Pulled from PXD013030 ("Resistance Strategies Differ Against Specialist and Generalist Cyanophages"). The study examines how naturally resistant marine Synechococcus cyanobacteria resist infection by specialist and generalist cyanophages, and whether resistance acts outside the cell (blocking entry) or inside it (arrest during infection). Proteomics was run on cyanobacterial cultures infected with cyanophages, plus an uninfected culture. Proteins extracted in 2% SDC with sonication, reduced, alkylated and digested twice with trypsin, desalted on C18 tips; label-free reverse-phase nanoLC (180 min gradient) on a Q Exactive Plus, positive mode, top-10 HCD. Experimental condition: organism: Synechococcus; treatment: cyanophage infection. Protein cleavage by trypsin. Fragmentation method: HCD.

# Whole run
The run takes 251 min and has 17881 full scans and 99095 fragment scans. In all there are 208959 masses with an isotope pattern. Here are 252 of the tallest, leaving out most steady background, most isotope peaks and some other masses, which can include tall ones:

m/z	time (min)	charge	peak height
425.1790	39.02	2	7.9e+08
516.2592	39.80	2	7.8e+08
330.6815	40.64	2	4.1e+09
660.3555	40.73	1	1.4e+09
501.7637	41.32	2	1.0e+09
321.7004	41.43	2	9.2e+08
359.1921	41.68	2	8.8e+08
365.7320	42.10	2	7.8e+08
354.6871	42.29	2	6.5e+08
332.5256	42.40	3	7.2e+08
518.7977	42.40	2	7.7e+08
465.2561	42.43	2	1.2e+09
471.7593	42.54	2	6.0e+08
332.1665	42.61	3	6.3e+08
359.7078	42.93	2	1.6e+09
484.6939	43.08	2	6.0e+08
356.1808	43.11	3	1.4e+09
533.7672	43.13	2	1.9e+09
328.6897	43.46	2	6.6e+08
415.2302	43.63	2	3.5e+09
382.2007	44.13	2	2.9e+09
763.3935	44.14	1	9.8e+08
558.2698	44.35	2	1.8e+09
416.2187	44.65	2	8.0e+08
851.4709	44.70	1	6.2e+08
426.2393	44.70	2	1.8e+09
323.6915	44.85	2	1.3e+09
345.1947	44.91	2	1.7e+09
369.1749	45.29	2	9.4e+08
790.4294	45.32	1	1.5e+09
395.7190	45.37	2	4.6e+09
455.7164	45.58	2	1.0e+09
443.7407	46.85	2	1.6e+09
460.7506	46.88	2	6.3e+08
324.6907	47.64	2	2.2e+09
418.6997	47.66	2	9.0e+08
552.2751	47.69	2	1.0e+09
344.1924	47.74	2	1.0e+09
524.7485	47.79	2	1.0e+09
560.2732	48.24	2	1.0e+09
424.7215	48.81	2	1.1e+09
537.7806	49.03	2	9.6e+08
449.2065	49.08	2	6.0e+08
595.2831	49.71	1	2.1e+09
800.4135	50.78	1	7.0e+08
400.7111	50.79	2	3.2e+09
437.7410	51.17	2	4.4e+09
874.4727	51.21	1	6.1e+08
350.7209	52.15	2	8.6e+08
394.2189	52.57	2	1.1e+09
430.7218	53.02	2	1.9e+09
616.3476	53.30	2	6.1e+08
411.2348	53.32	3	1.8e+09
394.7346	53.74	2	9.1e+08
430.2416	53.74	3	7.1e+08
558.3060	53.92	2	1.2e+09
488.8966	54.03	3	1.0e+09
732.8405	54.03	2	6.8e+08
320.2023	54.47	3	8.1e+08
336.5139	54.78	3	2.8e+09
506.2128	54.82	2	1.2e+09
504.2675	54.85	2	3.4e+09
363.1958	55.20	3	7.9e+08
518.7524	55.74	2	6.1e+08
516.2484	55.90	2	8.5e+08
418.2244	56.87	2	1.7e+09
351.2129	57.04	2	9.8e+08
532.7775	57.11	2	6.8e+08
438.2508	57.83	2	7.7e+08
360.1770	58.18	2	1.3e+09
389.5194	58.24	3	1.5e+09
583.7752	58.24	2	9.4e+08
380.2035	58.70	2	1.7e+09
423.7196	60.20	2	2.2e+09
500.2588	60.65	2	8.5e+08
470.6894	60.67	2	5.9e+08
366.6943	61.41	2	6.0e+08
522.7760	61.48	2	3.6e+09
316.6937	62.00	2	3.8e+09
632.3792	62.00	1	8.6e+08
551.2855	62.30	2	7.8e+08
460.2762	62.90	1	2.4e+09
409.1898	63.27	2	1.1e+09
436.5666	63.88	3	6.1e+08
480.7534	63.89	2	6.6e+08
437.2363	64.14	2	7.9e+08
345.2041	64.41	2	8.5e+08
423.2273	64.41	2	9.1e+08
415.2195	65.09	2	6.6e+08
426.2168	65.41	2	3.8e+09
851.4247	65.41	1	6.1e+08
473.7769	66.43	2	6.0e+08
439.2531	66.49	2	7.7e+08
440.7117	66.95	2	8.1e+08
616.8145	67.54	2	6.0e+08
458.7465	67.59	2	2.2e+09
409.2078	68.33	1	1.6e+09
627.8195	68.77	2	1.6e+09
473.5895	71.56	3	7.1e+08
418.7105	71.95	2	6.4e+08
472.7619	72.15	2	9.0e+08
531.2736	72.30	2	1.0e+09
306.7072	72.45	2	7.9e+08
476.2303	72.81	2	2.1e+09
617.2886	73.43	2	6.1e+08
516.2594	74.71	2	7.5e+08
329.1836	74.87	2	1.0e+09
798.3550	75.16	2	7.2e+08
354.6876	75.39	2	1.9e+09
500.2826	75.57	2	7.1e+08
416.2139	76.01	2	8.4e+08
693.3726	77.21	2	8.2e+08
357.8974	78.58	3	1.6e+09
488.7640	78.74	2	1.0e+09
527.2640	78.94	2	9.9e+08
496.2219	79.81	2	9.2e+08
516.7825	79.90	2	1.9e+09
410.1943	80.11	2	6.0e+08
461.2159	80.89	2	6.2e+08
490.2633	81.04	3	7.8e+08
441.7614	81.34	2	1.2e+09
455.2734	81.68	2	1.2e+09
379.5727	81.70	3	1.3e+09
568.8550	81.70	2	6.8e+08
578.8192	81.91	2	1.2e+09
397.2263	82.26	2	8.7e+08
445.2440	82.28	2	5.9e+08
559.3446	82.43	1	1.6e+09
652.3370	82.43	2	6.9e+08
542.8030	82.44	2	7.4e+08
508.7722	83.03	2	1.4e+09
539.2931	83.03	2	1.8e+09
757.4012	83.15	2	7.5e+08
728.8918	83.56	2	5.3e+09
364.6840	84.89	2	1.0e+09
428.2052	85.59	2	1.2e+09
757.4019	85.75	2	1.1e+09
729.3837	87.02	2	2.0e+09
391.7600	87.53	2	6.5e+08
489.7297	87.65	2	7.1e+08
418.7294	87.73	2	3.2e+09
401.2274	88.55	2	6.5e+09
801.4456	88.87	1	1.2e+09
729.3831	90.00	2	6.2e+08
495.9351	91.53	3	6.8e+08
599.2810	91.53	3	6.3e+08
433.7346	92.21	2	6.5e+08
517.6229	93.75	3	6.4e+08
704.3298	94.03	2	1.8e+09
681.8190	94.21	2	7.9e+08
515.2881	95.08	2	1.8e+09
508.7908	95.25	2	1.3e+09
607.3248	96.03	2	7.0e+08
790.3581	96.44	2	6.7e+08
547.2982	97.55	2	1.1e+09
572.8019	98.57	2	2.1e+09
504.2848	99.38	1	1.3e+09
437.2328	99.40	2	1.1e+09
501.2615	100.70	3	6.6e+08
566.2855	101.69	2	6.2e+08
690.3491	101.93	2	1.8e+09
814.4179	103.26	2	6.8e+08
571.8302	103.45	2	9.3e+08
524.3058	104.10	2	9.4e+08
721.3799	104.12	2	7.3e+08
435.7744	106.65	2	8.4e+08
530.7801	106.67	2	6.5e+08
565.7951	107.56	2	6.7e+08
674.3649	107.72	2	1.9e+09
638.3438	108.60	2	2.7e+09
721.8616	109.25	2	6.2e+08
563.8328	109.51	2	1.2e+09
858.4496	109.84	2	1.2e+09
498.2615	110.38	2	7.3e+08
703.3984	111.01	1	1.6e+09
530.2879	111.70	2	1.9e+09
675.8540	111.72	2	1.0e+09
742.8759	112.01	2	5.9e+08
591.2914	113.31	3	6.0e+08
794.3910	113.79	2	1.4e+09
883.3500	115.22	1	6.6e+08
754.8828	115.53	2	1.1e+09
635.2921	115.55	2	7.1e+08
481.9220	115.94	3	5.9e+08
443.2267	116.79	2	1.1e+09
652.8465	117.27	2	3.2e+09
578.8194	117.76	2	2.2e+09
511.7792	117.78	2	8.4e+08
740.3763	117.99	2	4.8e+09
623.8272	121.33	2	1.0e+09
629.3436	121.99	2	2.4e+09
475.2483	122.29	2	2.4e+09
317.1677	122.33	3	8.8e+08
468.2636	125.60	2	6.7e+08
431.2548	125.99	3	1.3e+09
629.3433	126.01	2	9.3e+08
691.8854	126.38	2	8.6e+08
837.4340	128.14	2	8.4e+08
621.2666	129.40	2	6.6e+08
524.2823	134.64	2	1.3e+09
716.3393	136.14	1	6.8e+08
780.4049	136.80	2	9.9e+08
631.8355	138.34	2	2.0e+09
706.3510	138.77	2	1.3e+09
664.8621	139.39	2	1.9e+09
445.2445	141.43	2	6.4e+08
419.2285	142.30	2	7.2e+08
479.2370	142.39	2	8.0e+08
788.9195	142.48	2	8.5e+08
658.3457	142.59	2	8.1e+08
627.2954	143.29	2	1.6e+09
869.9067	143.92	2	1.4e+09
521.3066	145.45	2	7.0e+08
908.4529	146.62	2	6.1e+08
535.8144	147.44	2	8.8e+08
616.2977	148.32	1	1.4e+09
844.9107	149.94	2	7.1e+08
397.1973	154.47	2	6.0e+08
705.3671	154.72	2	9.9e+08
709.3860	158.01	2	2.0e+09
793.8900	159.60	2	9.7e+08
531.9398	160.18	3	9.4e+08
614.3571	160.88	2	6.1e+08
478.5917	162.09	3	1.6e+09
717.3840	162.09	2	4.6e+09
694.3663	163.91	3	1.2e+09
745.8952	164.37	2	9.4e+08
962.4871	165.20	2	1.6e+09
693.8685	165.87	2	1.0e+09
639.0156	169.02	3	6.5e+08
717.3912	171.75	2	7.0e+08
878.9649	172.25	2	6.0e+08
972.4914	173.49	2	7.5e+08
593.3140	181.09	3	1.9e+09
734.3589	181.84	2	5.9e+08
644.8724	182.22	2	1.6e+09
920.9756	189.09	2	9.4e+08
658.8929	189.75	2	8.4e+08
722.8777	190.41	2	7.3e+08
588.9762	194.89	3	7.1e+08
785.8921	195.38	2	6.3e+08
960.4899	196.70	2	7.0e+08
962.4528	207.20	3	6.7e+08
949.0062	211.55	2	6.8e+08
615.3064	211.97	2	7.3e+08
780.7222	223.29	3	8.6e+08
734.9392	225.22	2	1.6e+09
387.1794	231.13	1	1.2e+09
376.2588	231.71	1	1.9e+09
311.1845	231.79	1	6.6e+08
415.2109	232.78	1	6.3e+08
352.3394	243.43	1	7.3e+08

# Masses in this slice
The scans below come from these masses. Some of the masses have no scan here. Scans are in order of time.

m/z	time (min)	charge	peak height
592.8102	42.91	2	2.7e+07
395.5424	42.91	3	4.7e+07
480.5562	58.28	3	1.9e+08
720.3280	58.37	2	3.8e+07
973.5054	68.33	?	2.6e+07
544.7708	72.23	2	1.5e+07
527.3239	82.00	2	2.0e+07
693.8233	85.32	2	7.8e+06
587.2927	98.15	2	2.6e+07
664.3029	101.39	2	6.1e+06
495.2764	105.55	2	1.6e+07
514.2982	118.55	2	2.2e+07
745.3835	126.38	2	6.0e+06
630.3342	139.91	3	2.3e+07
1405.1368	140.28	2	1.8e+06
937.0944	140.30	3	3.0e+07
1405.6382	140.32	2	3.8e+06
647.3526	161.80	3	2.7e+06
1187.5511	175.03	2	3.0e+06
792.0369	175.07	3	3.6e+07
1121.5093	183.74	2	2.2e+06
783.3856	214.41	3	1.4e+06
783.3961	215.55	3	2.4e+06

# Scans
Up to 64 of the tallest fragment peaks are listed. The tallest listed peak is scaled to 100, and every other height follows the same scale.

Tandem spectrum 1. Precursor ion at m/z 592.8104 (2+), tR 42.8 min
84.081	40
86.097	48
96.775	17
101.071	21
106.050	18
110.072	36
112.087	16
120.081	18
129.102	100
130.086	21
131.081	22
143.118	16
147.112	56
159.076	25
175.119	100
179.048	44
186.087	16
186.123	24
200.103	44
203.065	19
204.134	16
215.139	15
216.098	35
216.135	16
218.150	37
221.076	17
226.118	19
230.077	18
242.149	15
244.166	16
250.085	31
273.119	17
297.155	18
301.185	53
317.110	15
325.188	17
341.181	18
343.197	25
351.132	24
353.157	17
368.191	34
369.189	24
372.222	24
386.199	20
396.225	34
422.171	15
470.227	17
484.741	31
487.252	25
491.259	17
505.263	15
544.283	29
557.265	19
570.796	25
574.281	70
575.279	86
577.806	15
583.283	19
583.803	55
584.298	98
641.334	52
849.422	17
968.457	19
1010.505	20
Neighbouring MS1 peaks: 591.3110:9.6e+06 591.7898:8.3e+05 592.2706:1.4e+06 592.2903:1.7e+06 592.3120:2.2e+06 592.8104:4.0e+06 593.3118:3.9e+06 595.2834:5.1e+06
Peptide matches:
1. SAGATRPTGPNR (tentative)
Annotated peaks:
m/z 112.087: imm(R-NH3)
m/z 131.081: a2
m/z 159.076: b2
m/z 175.119: y1
m/z 200.103: internal AGA
m/z 216.098: b3
m/z 369.189: y3-NH3
m/z 505.263: y10-NH3^2+
m/z 544.283: b6
m/z 583.803: parent-H2O^2+
m/z 584.298: parent-NH3^2+
m/z 641.334: b7
m/z 1010.505: b11

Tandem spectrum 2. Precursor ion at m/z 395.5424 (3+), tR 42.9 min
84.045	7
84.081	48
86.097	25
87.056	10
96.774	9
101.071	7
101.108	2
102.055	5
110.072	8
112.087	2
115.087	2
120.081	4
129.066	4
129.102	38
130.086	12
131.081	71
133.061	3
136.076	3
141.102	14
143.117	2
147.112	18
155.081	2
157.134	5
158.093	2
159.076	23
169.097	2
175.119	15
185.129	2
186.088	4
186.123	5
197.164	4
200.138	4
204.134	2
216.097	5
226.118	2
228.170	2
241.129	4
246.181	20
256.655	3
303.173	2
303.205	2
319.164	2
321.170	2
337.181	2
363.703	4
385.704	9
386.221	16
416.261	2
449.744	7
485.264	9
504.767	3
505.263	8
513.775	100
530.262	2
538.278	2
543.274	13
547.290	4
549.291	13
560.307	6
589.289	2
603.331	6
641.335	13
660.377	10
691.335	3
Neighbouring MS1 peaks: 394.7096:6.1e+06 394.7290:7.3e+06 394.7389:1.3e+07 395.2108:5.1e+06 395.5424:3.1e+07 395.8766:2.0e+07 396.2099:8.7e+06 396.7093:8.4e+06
Peptide matches:
1. SAGATRPTGPNR (firm)
Annotated peaks:
m/z 87.056: imm(N)
m/z 101.071: internal AG-CO
m/z 112.087: imm(R-NH3)
m/z 129.066: internal AG
m/z 131.081: a2
m/z 155.081: internal GP
m/z 158.093: y1-NH3
m/z 159.076: b2
m/z 175.119: y1
m/z 216.097: b3
m/z 321.170: b7^2+
m/z 386.221: y3
m/z 449.744: y8^2+
m/z 485.264: y9^2+
m/z 504.767: y10-H2O^2+
m/z 505.263: y10-NH3^2+
m/z 513.775: y10^2+
m/z 549.291: y11^2+
m/z 641.335: b7

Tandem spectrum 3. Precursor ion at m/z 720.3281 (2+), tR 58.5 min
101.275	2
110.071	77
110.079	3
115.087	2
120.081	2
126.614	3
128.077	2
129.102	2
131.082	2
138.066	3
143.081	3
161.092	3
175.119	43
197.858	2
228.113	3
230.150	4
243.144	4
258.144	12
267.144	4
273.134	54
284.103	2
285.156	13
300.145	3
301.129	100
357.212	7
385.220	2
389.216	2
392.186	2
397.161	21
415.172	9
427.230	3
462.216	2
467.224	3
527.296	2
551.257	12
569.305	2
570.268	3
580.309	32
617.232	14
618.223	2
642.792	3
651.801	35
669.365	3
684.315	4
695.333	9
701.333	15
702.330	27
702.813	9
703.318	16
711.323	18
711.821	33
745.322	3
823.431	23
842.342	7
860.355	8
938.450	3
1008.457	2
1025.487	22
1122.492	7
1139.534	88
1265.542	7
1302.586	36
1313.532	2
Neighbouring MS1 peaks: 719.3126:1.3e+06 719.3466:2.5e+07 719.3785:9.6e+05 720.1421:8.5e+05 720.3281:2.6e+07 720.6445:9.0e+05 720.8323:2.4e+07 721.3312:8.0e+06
Peptide matches:
1. HYNSDKDLYER (firm)
Annotated peaks:
m/z 110.071: imm(H)
m/z 175.119: y1
m/z 273.134: a2
m/z 301.129: b2
m/z 357.212: internal KDL
m/z 397.161: b3-H2O
m/z 415.172: b3
m/z 467.224: y3
m/z 570.268: y9^2+
m/z 580.309: y4
m/z 617.232: b5
m/z 642.792: y10-H2O^2+
m/z 651.801: y10^2+
m/z 695.333: y5
m/z 711.323: parent-H2O^2+
m/z 711.821: parent-NH3^2+
m/z 745.322: b6
m/z 823.431: y6
m/z 842.342: b7-H2O
m/z 860.355: b7
m/z 938.450: y7
m/z 1008.457: y8-NH3
m/z 1025.487: y8
m/z 1122.492: y9-NH3
m/z 1139.534: y9
m/z 1265.542: b10
m/z 1302.586: y10

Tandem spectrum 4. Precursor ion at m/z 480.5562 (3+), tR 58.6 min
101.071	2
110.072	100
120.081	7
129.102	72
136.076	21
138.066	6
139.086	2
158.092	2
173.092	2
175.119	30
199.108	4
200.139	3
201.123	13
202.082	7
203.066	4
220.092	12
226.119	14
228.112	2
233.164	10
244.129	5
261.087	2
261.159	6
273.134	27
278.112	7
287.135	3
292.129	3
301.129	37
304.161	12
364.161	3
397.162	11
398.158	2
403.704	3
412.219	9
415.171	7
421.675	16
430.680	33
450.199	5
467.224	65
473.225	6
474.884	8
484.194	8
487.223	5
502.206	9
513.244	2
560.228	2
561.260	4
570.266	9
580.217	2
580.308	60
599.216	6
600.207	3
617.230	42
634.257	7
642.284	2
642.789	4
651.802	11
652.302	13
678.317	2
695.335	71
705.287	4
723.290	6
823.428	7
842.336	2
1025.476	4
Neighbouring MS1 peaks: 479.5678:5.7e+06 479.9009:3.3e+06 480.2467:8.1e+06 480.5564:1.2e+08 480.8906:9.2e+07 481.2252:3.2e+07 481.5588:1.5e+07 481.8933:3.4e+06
Same neutral mass as scan 3, at another charge and at about the same time. Recurring here: scan 3's b5, y1, y3, y4, y5, y6, y9^2+ and y10^2+.
Peptide matches:
1. HYNSDKDLYER (firm)
Annotated peaks:
m/z 110.072: imm(H)
m/z 136.076: imm(Y)
m/z 158.092: y1-NH3
m/z 175.119: y1
m/z 202.082: internal NS
m/z 203.066: internal SD
m/z 244.129: internal DK
m/z 273.134: a2
m/z 278.112: internal YN
m/z 287.135: y2-NH3
m/z 301.129: b2
m/z 304.161: y2
m/z 364.161: b6-H2O^2+
m/z 397.162: b3-H2O
m/z 403.704: y6-NH3^2+
m/z 412.219: y6^2+
m/z 415.171: b3
m/z 421.675: b7-H2O^2+
m/z 430.680: b7^2+
m/z 450.199: y3-NH3
m/z 467.224: y3
m/z 474.884: parent-NH3^3+
m/z 484.194: b4-H2O
m/z 487.223: b8^2+
m/z 502.206: b4
m/z 513.244: y8^2+
m/z 561.260: y9-H2O^2+
m/z 570.266: y9^2+
m/z 580.308: y4
m/z 599.216: b5-H2O
m/z 600.207: b5-NH3
m/z 617.230: b5
m/z 642.789: y10-H2O^2+
m/z 651.802: y10^2+
m/z 652.302: y10^2+ M+1
m/z 695.335: y5
m/z 823.428: y6
m/z 842.336: b7-H2O

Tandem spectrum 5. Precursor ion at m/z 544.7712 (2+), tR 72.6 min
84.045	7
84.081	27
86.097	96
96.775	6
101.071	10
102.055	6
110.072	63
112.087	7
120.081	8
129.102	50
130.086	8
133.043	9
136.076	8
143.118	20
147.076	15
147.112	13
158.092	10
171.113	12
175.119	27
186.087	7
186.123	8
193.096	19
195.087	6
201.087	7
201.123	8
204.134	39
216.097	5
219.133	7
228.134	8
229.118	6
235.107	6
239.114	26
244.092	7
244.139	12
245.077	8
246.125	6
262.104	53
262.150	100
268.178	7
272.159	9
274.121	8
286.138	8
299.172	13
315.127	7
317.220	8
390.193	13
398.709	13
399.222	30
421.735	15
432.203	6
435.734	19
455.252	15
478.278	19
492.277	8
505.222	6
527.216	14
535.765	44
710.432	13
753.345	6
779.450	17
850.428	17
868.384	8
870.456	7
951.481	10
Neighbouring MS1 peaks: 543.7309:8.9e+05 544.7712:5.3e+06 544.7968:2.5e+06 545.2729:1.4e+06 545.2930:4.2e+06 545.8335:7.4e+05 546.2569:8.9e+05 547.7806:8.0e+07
Peptide matches:
1. HTFVVDADGK (firm)
Annotated peaks:
m/z 84.081: imm(K-NH3)
m/z 110.072: imm(H)
m/z 120.081: imm(F)
m/z 129.102: y1-H2O
m/z 130.086: y1-NH3
m/z 147.112: y1
m/z 186.123: y2-H2O
m/z 204.134: y2
m/z 239.114: b2
m/z 244.092: internal ADG
m/z 286.138: internal VDA
m/z 390.193: y4
m/z 505.222: y5
m/z 535.765: parent-H2O^2+
m/z 850.428: y8
m/z 951.481: y9

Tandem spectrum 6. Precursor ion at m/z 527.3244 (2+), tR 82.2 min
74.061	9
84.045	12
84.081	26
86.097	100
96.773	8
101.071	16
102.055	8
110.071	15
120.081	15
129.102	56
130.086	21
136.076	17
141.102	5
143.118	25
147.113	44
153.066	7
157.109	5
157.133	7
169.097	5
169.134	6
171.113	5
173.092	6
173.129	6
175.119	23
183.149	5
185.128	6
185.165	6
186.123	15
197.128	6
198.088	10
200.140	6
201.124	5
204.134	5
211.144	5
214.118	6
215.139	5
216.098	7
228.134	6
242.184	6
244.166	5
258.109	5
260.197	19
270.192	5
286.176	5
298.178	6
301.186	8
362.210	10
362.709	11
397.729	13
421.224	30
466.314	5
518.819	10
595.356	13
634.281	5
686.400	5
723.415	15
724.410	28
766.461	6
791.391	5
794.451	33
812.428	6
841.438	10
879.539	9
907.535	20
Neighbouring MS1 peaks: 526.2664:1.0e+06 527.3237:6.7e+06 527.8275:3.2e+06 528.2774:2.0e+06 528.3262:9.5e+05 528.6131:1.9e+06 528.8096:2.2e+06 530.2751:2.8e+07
Peptide matches:
1. RIPVEQALK (firm)
Annotated peaks:
m/z 84.045: imm(E-H2O)
m/z 84.081: imm(K-NH3)
m/z 86.097: imm(L/I)
m/z 101.071: imm(Q)
m/z 102.055: imm(E)
m/z 129.102: y1-H2O
m/z 130.086: y1-NH3
m/z 147.113: y1
m/z 242.184: y2-H2O
m/z 260.197: y2
m/z 270.192: b2
m/z 298.178: b5^2+
m/z 362.210: b6^2+
m/z 397.729: b7^2+
m/z 466.314: b4
m/z 595.356: b5
m/z 723.415: b6
m/z 766.461: a7
m/z 794.451: b7
m/z 879.539: a8
m/z 907.535: b8

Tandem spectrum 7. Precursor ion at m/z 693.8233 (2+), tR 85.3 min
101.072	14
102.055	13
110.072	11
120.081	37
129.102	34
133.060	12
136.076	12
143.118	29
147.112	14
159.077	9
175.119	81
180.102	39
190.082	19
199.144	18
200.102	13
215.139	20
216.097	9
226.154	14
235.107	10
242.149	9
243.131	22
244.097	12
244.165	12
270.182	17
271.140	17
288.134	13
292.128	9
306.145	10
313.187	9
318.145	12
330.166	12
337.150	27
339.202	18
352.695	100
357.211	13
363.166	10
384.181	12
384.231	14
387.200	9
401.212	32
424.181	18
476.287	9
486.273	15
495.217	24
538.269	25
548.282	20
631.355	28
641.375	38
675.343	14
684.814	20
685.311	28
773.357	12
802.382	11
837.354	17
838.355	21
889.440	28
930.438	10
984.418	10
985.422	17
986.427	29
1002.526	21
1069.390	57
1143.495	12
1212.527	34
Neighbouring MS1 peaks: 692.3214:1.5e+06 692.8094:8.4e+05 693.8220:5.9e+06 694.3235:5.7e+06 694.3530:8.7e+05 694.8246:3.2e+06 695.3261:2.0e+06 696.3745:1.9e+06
Peptide matches:
1. [Gln->pyro-Glu]-QAEQQDRFPER (firm)
Annotated peaks:
m/z 101.072: imm(Q)
m/z 102.055: imm(E)
m/z 120.081: imm(F)
m/z 175.119: y1
m/z 352.695: y5^2+
m/z 401.212: y3
m/z 538.269: y8^2+
m/z 548.282: y4
m/z 684.814: parent-H2O^2+
m/z 685.311: parent-NH3^2+
m/z 802.382: y6-NH3
m/z 930.438: y7-NH3
m/z 986.427: b8
m/z 1212.527: b10

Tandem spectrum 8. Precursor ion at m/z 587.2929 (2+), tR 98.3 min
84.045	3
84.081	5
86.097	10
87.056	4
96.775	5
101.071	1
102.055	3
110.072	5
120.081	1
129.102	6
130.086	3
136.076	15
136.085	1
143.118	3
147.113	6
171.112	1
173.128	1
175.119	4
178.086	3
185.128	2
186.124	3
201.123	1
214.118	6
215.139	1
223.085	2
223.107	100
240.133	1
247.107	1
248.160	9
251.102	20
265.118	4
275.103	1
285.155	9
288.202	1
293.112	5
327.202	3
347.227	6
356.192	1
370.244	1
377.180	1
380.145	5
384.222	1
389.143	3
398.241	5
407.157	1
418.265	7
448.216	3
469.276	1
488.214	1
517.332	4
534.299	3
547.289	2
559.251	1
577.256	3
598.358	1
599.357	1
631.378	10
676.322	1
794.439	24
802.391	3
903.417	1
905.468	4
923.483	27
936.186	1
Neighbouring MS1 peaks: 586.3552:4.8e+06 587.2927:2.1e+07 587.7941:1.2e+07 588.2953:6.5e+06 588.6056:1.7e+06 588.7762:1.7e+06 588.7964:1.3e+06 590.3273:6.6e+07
Peptide matches:
1. SYEYNVAVTK (firm)
Annotated peaks:
m/z 84.045: imm(E-H2O)
m/z 84.081: imm(K-NH3)
m/z 87.056: imm(N)
m/z 102.055: imm(E)
m/z 129.102: y1-H2O
m/z 130.086: y1-NH3
m/z 136.076: imm(Y)
m/z 143.118: internal VA-CO
m/z 147.113: y1
m/z 171.112: internal VA
m/z 173.128: internal VT-CO
m/z 186.124: internal NV-CO
m/z 201.123: internal VT
m/z 214.118: internal NV
m/z 223.107: a2
m/z 248.160: y2
m/z 251.102: b2
m/z 265.118: internal YE-CO
m/z 275.103: internal YE-H2O
m/z 285.155: internal NVA
m/z 293.112: internal YE
m/z 347.227: y3
m/z 377.180: internal YNV
m/z 380.145: b3
m/z 384.222: internal NVAV
m/z 389.143: internal EYN-H2O
m/z 407.157: internal EYN
m/z 418.265: y4
m/z 448.216: internal YNVA
m/z 517.332: y5
m/z 631.378: y6
m/z 794.439: y7
m/z 905.468: y8-H2O
m/z 923.483: y8

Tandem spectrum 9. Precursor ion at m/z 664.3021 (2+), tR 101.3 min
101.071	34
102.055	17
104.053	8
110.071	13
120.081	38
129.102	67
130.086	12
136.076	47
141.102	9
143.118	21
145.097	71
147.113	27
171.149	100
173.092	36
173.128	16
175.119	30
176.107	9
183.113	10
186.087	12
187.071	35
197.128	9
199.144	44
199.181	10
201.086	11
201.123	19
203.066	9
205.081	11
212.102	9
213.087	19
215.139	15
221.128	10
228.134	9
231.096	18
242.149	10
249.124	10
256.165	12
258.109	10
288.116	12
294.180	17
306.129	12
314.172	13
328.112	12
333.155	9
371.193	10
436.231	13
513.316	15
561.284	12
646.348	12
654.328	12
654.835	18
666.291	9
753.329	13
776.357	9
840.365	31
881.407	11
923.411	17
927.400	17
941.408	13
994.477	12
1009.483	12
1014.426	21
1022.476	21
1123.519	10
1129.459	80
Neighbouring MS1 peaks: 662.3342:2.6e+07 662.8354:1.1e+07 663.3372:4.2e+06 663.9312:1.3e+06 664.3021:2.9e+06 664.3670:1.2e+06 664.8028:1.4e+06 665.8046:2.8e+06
Peptide matches:
1. VVDSSGGEGIVTEG, carrying a sodium ion in place of a proton (+21.982 Da) at an undetermined site (good)
Annotated peaks:
m/z 102.055: imm(E)
m/z 171.149: a2
m/z 187.071: y2-H2O
m/z 199.144: b2
m/z 205.081: y2
m/z 288.116: y3-H2O
m/z 306.129: y3
m/z 314.172: b3
m/z 840.365: y9
m/z 923.411: b10
m/z 927.400: y10
m/z 994.477: a11
m/z 1014.426: y11
m/z 1022.476: b11
m/z 1123.519: b12
m/z 1129.459: y12

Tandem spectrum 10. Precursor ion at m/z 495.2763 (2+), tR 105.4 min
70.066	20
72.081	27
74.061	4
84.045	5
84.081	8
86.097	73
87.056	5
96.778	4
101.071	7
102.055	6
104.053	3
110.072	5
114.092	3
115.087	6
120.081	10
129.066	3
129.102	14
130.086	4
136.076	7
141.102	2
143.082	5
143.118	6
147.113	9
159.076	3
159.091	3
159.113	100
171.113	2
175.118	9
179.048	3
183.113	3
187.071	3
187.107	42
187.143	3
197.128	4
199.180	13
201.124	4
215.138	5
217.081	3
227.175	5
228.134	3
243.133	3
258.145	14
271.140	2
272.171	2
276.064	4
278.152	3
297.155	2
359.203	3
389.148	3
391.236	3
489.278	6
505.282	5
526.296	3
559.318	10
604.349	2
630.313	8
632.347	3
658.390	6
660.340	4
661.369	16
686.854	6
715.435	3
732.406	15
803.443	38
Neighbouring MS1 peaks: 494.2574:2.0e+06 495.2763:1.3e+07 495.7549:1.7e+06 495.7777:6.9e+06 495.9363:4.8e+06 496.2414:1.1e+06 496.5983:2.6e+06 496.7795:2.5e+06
Peptide matches:
1. SVAAGVNLMK (firm)
Annotated peaks:
m/z 72.081: imm(V)
m/z 84.081: imm(K-NH3)
m/z 86.097: imm(L/I)
m/z 87.056: imm(N)
m/z 101.071: internal AG-CO
m/z 104.053: imm(M)
m/z 115.087: internal AA-CO
m/z 129.066: internal AG
m/z 129.102: y1-H2O
m/z 130.086: y1-NH3
m/z 143.082: internal AA
m/z 143.118: internal VA-CO
m/z 147.113: y1
m/z 159.113: a2
m/z 171.113: internal VA
m/z 187.107: b2
m/z 228.134: internal NL
m/z 258.145: b3
m/z 271.140: internal GVN
m/z 278.152: y2
m/z 391.236: y3
m/z 505.282: y4
m/z 604.349: y5
m/z 661.369: y6
m/z 732.406: y7
m/z 803.443: y8

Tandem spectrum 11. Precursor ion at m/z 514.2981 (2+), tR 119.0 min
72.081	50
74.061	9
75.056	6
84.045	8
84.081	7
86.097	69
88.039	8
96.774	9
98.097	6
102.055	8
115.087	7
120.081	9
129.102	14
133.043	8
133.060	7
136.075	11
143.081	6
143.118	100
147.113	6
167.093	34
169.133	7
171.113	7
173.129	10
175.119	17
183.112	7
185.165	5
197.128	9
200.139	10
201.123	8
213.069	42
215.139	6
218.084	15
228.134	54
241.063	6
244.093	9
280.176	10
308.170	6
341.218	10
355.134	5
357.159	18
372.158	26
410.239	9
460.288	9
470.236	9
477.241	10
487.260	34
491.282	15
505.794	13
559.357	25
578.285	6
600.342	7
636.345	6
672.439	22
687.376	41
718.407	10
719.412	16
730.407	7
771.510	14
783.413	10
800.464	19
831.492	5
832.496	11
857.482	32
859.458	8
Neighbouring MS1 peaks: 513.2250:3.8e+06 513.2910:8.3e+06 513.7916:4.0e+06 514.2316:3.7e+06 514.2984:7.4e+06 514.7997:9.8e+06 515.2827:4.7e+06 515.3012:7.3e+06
Peptide matches:
1. [Carbamidomethyl]-IGISIPQSR (good)
Annotated peaks:
m/z 84.045: imm(Q-NH3)
m/z 86.097: imm(L/I)
m/z 143.118: a1
m/z 171.113: b1
m/z 173.129: internal IS-CO
m/z 175.119: y1
m/z 183.112: internal IS-H2O
m/z 200.139: a2
m/z 201.123: internal IS
m/z 228.134: b2
m/z 341.218: b3
m/z 410.239: b4-H2O
m/z 470.236: y4-NH3
m/z 487.260: y4
m/z 600.342: y5
m/z 687.376: y6
m/z 800.464: y7
m/z 857.482: y8

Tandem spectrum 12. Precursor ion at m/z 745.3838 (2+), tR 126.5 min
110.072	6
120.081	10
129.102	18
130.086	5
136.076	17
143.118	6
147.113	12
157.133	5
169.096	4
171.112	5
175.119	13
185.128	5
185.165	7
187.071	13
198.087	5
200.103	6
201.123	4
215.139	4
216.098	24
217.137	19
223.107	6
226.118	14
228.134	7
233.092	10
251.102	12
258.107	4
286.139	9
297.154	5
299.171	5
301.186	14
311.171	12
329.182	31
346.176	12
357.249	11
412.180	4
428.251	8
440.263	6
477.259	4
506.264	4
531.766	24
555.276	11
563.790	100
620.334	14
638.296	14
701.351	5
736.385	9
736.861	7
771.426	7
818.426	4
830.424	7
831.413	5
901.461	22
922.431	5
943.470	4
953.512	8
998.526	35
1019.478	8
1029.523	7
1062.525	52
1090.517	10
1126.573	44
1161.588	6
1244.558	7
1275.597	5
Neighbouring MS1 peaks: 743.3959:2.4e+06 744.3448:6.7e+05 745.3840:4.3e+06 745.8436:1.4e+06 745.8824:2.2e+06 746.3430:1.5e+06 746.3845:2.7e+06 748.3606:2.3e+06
Peptide matches:
1. YSLPQADEQTPLK (firm)
Annotated peaks:
m/z 129.102: y1-H2O
m/z 130.086: y1-NH3
m/z 136.076: imm(Y)
m/z 147.113: y1
m/z 223.107: a2
m/z 233.092: b2-H2O
m/z 251.102: b2
m/z 297.154: internal PQA
m/z 346.176: b3-H2O
m/z 357.249: y3
m/z 412.180: internal PQAD
m/z 555.276: y10-NH3^2+
m/z 563.790: y10^2+
m/z 620.334: y11^2+
m/z 736.861: parent-NH3^2+
m/z 830.424: y7
m/z 901.461: y8
m/z 1029.523: y9
m/z 1126.573: y10

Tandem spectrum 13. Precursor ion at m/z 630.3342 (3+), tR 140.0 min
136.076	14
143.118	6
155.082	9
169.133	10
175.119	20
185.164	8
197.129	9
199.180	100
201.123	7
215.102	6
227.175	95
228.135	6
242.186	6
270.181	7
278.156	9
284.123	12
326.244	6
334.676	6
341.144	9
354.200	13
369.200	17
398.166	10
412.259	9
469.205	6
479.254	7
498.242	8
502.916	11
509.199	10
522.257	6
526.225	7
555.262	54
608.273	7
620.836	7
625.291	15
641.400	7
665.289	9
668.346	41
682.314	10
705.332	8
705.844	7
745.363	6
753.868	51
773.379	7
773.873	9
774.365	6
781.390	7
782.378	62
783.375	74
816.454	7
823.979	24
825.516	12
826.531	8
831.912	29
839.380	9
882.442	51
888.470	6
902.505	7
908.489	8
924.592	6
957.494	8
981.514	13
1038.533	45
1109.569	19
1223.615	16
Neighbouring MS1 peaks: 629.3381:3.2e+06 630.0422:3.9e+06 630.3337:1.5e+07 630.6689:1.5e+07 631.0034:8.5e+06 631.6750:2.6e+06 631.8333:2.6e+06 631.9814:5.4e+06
Peptide matches:
1. ILVGPGENAGVVDLGEGHR (firm)
Annotated peaks:
m/z 155.082: internal GP
m/z 175.119: y1
m/z 199.180: a2
m/z 215.102: internal VD
m/z 227.175: b2
m/z 228.135: internal AGV
m/z 270.181: internal LVG
m/z 284.123: internal PGE
m/z 326.244: b3
m/z 334.676: y6^2+
m/z 341.144: internal GPGE
m/z 369.200: y3
m/z 398.166: internal PGEN
m/z 469.205: internal PGENA
m/z 498.242: y4
m/z 526.225: internal PGENAG
m/z 555.262: y5
m/z 668.346: y6
m/z 753.868: y15^2+
m/z 773.379: y16-H2O^2+
m/z 773.873: y16-NH3^2+
m/z 782.378: y16^2+
m/z 783.375: y7
m/z 831.912: y17^2+
m/z 882.442: y8
m/z 908.489: b10
m/z 981.514: y9
m/z 1038.533: y10
m/z 1109.569: y11
m/z 1223.615: y12

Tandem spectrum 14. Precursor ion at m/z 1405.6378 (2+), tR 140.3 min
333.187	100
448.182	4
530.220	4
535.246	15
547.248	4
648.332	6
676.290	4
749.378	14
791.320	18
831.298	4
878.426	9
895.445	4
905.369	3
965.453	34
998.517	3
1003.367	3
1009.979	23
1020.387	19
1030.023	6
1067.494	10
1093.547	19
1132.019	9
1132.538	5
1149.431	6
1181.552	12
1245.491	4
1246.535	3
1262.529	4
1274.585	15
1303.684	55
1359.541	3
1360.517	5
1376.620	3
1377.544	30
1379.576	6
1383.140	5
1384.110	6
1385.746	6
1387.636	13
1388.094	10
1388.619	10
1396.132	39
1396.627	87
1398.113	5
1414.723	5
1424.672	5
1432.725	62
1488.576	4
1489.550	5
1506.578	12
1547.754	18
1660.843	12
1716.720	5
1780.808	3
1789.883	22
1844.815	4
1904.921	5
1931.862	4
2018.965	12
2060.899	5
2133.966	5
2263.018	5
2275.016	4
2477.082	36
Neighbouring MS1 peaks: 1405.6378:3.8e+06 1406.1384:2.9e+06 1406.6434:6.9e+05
Peptide matches:
1. FNGEVEDNDELDEPIKSETLSDGTR at M+1 (firm)
Annotated peaks:
m/z 333.187: y3
m/z 448.182: b4
m/z 530.220: b5-NH3
m/z 535.246: y5
m/z 547.248: b5
m/z 648.332: y6
m/z 676.290: b6
m/z 749.378: y7
m/z 791.320: b7
m/z 878.426: y8
m/z 895.445: y16^2+
m/z 905.369: b8
m/z 965.453: y9
m/z 1003.367: b9-NH3
m/z 1009.979: y18^2+
m/z 1020.387: b9
m/z 1067.494: y19^2+
m/z 1093.547: y10
m/z 1132.019: y20^2+
m/z 1149.431: b10
m/z 1245.491: b11-NH3
m/z 1262.529: b11
m/z 1274.585: y23^2+
m/z 1303.684: y12
m/z 1359.541: b12-H2O
m/z 1360.517: b12-NH3
m/z 1377.544: b12
m/z 1396.132: parent-H2O^2+
m/z 1396.627: parent-NH3^2+
m/z 1414.723: y13-H2O
m/z 1432.725: y13
m/z 1488.576: b13-H2O
m/z 1489.550: b13-NH3
m/z 1506.578: b13
m/z 1547.754: y14
m/z 1660.843: y15
m/z 1716.720: b15
m/z 1789.883: y16
m/z 1844.815: b16
m/z 1904.921: y17
m/z 1931.862: b17
m/z 2018.965: y18
m/z 2060.899: b18
m/z 2133.966: y19
m/z 2263.018: y20
m/z 2275.016: b20
m/z 2477.082: b22

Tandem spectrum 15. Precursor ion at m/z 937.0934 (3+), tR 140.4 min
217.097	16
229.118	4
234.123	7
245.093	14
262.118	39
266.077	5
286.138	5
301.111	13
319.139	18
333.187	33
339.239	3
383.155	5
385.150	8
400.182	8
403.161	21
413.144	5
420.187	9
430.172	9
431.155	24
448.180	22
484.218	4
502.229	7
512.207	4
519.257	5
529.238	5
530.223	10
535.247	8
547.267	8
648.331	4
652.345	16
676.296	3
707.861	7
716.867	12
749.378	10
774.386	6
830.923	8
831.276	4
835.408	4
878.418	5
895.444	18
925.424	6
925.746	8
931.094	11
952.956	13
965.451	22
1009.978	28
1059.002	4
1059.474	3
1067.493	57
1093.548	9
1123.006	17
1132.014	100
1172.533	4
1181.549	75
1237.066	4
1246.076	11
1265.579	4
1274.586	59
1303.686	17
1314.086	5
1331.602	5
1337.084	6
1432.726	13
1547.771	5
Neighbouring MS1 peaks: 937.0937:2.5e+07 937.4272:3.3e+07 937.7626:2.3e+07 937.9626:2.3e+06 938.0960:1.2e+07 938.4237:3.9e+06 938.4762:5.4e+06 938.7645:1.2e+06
Peptide matches:
1. FNGEVEDNDELDEPIKSETLSDGTR (firm)
Annotated peaks:
m/z 229.118: internal EV
m/z 234.123: a2
m/z 245.093: b2-NH3
m/z 262.118: b2
m/z 286.138: internal GEV
m/z 319.139: b3
m/z 333.187: y3
m/z 339.239: internal PIK
m/z 400.182: internal NGEV
m/z 420.187: a4
m/z 430.172: b4-H2O
m/z 431.155: b4-NH3
m/z 448.180: b4
m/z 529.238: b5-H2O
m/z 530.223: b5-NH3
m/z 535.247: y5
m/z 648.331: y6
m/z 652.345: y12^2+
m/z 676.296: b6
m/z 707.861: y13-H2O^2+
m/z 716.867: y13^2+
m/z 749.378: y7
m/z 774.386: y14^2+
m/z 830.923: y15^2+
m/z 878.418: y8
m/z 895.444: y16^2+
m/z 931.094: parent-H2O^3+
m/z 952.956: y17^2+
m/z 965.451: y9
m/z 1009.978: y18^2+
m/z 1067.493: y19^2+
m/z 1093.548: y10
m/z 1123.006: y20-H2O^2+
m/z 1132.014: y20^2+
m/z 1172.533: b21-H2O^2+
m/z 1237.066: y22-H2O^2+
m/z 1246.076: y22^2+
m/z 1265.579: y23-H2O^2+
m/z 1274.586: y23^2+
m/z 1303.686: y12
m/z 1331.602: y24^2+
m/z 1432.726: y13

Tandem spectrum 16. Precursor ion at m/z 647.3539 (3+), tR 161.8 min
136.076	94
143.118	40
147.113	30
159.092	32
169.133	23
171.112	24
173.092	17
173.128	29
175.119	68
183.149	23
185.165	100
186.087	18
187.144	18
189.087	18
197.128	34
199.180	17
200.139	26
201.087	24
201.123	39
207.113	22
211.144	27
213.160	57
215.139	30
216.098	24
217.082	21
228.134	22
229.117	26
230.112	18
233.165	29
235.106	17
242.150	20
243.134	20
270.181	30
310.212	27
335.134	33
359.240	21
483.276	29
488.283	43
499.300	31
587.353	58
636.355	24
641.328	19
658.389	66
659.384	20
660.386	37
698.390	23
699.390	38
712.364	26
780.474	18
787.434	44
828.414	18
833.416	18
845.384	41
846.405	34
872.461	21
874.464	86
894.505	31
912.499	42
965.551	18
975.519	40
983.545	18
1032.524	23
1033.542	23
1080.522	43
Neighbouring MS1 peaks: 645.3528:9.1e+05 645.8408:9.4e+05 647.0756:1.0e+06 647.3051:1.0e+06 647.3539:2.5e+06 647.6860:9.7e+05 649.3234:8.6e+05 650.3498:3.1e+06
Peptide matches:
1. IPVIAGTGANATSEAVELAR (firm)
Annotated peaks:
m/z 175.119: y1
m/z 183.149: a2
m/z 211.144: b2
m/z 216.098: internal GTG
m/z 230.112: internal AGT
m/z 242.150: internal IAG
m/z 310.212: b3
m/z 359.240: y3
m/z 488.283: y4
m/z 587.353: y5
m/z 658.389: y6
m/z 787.434: y7
m/z 874.464: y8
m/z 894.505: b10
m/z 965.551: b11
m/z 975.519: y9

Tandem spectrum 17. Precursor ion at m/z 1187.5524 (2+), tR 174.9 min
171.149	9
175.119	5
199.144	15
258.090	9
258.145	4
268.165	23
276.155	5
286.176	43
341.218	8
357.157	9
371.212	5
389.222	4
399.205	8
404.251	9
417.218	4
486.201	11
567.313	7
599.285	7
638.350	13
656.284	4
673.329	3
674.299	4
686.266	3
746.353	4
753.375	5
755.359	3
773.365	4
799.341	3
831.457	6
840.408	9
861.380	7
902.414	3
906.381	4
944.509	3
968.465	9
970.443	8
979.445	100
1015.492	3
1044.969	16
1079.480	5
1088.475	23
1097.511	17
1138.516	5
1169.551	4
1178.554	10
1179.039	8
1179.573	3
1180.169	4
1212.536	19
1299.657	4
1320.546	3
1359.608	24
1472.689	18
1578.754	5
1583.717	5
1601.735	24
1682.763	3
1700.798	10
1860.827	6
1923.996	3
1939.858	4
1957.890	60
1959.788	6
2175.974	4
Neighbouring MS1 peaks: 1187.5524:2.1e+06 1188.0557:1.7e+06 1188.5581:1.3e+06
Peptide matches:
1. VVSMPC[Carbamidomethyl]VELFDEQSDAYKEK (firm)
Annotated peaks:
m/z 171.149: a2
m/z 199.144: b2
m/z 258.090: internal PC[Carbamidomethyl]
m/z 258.145: y2-H2O
m/z 268.165: b3-H2O
m/z 276.155: y2
m/z 286.176: b3
m/z 357.157: internal PC[Carbamidomethyl]V
m/z 389.222: a4
m/z 399.205: b4-H2O
m/z 404.251: y3
m/z 417.218: b4
m/z 486.201: internal PC[Carbamidomethyl]VE
m/z 567.313: y4
m/z 599.285: internal PC[Carbamidomethyl]VEL
m/z 638.350: y5
m/z 656.284: b6-H2O
m/z 674.299: b6
m/z 746.353: internal PC[Carbamidomethyl]VELF
m/z 753.375: y6
m/z 755.359: b7-H2O
m/z 773.365: b7
m/z 840.408: y7
m/z 902.414: b8
m/z 968.465: y8
m/z 970.443: y16-H2O^2+
m/z 979.445: y16^2+
m/z 1015.492: b9
m/z 1044.969: y17^2+
m/z 1088.475: y18^2+
m/z 1097.511: y9
m/z 1178.554: parent-H2O^2+
m/z 1179.039: parent-NH3^2+
m/z 1212.536: y10
m/z 1359.608: y11
m/z 1472.689: y12
m/z 1583.717: y13-H2O
m/z 1601.735: y13
m/z 1700.798: y14
m/z 1860.827: y15
m/z 1939.858: y16-H2O
m/z 1957.890: y16
m/z 2175.974: y18

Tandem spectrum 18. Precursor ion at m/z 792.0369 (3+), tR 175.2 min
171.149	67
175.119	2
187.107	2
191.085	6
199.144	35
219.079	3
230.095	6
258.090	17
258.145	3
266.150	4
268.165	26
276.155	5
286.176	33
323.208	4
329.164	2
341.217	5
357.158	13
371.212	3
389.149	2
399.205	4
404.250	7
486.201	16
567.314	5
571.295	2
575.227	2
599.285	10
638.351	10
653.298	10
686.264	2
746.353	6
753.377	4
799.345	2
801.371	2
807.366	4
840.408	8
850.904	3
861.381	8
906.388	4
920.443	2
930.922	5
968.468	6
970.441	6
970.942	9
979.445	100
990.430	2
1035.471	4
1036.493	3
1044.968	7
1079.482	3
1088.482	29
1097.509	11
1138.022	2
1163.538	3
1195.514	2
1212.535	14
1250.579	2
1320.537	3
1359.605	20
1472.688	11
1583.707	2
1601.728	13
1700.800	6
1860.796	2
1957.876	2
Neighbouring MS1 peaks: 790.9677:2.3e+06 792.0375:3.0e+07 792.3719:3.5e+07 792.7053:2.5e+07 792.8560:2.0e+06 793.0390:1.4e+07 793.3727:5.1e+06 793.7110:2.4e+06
Same neutral mass as scan 17, in a different charge state and at about the same time. Recurring here: that scan's y11, y12, y13, y14, y16, y16^2+, y17^2+ and y18^2+.
Peptide matches:
1. VVSMPC[Carbamidomethyl]VELFDEQSDAYKEK (firm)
Annotated peaks:
m/z 171.149: a2
m/z 187.107: internal VS
m/z 191.085: internal SM-CO
m/z 199.144: b2
m/z 219.079: internal SM
m/z 230.095: internal PC[Carbamidomethyl]-CO
m/z 258.090: internal PC[Carbamidomethyl]
m/z 258.145: y2-H2O
m/z 268.165: b3-H2O
m/z 276.155: y2
m/z 286.176: b3
m/z 357.158: internal PC[Carbamidomethyl]V
m/z 389.149: internal C[Carbamidomethyl]VE
m/z 399.205: b4-H2O
m/z 404.250: y3
m/z 486.201: internal PC[Carbamidomethyl]VE
m/z 567.314: y4
m/z 599.285: internal PC[Carbamidomethyl]VEL
m/z 638.351: y5
m/z 746.353: internal PC[Carbamidomethyl]VELF
m/z 753.377: y6
m/z 801.371: y13^2+
m/z 840.408: y7
m/z 850.904: y14^2+
m/z 930.922: y15^2+
m/z 968.468: y8
m/z 970.441: y16-H2O^2+
m/z 970.942: y16-H2O^2+ M+1
m/z 979.445: y16^2+
m/z 1044.968: y17^2+
m/z 1088.482: y18^2+
m/z 1097.509: y9
m/z 1138.022: y19^2+
m/z 1195.514: y10-NH3
m/z 1212.535: y10
m/z 1359.605: y11
m/z 1472.688: y12
m/z 1583.707: y13-H2O
m/z 1601.728: y13
m/z 1700.800: y14
m/z 1957.876: y16

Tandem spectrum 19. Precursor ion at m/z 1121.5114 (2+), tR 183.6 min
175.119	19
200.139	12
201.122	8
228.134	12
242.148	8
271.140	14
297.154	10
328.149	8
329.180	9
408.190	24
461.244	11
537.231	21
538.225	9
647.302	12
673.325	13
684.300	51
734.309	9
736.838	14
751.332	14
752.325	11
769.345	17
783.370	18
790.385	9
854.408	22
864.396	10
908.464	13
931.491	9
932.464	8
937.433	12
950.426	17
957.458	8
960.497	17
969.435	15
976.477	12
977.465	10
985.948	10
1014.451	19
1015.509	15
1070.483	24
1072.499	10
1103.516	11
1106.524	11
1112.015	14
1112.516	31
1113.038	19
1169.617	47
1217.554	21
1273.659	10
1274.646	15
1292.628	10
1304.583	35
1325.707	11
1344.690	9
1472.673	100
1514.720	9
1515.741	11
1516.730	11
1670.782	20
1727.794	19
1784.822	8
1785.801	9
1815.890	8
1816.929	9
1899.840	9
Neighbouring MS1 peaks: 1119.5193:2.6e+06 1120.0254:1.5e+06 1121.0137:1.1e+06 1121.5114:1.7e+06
Peptide matches:
1. VNGAN[Deamidated]GGPTPASFTDAVFEC[Carbamidomethyl]TK at M+1 (good)
Annotated peaks:
m/z 271.140: b3
m/z 408.190: y3
m/z 537.231: y4
m/z 684.300: y5
m/z 736.838: y13^2+
m/z 751.332: b9-H2O
m/z 752.325: b9-NH3
m/z 769.345: b9
m/z 783.370: y6
m/z 854.408: y7
m/z 864.396: y16^2+
m/z 937.433: b11
m/z 950.426: y18^2+
m/z 969.435: y8
m/z 985.948: y19^2+
m/z 1014.451: y20^2+
m/z 1070.483: y9
m/z 1112.015: parent-H2O^2+
m/z 1112.516: parent-H2O^2+ M+1
m/z 1217.554: y10
m/z 1304.583: y11
m/z 1472.673: y13
m/z 1670.782: y15
m/z 1727.794: y16
m/z 1784.822: y17
m/z 1899.840: y18

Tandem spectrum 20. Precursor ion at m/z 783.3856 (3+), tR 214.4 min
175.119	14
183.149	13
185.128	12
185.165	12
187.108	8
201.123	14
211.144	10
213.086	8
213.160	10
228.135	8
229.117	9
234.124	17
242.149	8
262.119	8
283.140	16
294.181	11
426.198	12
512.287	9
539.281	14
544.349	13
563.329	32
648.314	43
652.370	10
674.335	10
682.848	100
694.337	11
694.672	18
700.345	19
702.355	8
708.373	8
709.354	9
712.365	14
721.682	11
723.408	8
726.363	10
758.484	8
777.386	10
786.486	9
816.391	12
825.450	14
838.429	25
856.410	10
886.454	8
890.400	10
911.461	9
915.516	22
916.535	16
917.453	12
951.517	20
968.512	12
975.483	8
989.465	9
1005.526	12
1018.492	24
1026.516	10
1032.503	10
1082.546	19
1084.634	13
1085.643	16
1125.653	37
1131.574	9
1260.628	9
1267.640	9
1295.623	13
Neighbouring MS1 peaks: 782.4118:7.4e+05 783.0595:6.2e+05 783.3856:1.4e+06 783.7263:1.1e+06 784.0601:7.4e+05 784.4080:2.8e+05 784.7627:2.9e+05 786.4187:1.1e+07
Peptide matches:
1. [Carbamidomethyl]-GFGASDAVGAVVELTTNNQLGDR (speculative)
Annotated peaks:
m/z 175.119: y1
m/z 234.124: a2
m/z 262.119: b2
m/z 702.355: y6
m/z 777.386: parent-H2O^3+
m/z 816.391: y7
m/z 890.400: b10
m/z 917.453: y8
m/z 989.465: b11
m/z 1018.492: y9
m/z 1131.574: y10
m/z 1260.628: y11

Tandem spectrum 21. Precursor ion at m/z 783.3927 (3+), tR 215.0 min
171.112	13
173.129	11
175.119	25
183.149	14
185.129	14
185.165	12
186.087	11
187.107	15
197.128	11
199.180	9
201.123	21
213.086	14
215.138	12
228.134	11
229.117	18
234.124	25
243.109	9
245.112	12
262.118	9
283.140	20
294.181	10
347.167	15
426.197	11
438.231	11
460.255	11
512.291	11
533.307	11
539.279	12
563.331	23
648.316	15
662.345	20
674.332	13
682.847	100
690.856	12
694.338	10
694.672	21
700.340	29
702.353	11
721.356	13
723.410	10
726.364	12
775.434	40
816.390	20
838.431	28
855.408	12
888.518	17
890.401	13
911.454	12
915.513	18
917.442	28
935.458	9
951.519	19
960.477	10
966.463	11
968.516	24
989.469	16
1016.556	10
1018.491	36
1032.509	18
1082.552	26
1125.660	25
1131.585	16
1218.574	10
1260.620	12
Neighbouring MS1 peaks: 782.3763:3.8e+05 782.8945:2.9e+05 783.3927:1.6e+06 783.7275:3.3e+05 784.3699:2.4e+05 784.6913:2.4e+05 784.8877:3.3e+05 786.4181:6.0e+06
Peptide matches:
1. [Carbamidomethyl]-GFGASDAVGAVVELTTNNQLGDR (speculative)
Annotated peaks:
m/z 175.119: y1
m/z 228.134: internal AVG
m/z 234.124: a2
m/z 262.118: b2
m/z 347.167: y3
m/z 460.255: y4
m/z 702.353: y6
m/z 816.390: y7
m/z 890.401: b10
m/z 917.442: y8
m/z 989.469: b11
m/z 1018.491: y9
m/z 1131.585: y10
m/z 1260.620: y11

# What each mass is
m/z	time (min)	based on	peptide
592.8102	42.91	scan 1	SAGATRPTGPNR (uncertain)
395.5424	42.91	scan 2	SAGATRPTGPNR
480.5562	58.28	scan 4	HYNSDKDLYER
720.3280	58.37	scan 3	HYNSDKDLYER
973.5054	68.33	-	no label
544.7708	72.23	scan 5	HTFVVDADGK
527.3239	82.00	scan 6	RIPVEQALK
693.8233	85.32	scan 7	[Gln->pyro-Glu]-QAEQQDRFPER
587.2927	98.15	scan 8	SYEYNVAVTK
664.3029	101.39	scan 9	VVDSSGGEGIVTEG with a sodium ion in place of a proton (+21.982 Da) (unlocalised)
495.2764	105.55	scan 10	SVAAGVNLMK
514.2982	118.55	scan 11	[Carbamidomethyl]-IGISIPQSR
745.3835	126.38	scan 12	YSLPQADEQTPLK
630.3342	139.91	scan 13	ILVGPGENAGVVDLGEGHR
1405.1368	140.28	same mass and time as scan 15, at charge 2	FNGEVEDNDELDEPIKSETLSDGTR
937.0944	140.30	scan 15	FNGEVEDNDELDEPIKSETLSDGTR
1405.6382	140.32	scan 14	FNGEVEDNDELDEPIKSETLSDGTR at M+1
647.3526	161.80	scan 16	IPVIAGTGANATSEAVELAR
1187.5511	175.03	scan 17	VVSMPC[Carbamidomethyl]VELFDEQSDAYKEK
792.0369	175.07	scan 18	VVSMPC[Carbamidomethyl]VELFDEQSDAYKEK
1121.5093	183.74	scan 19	VNGAN[Deamidated]GGPTPASFTDAVFEC[Carbamidomethyl]TK at M+1
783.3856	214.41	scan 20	[Carbamidomethyl]-GFGASDAVGAVVELTTNNQLGDR (only a guess)
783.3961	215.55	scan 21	[Carbamidomethyl]-GFGASDAVGAVVELTTNNQLGDR (only a guess)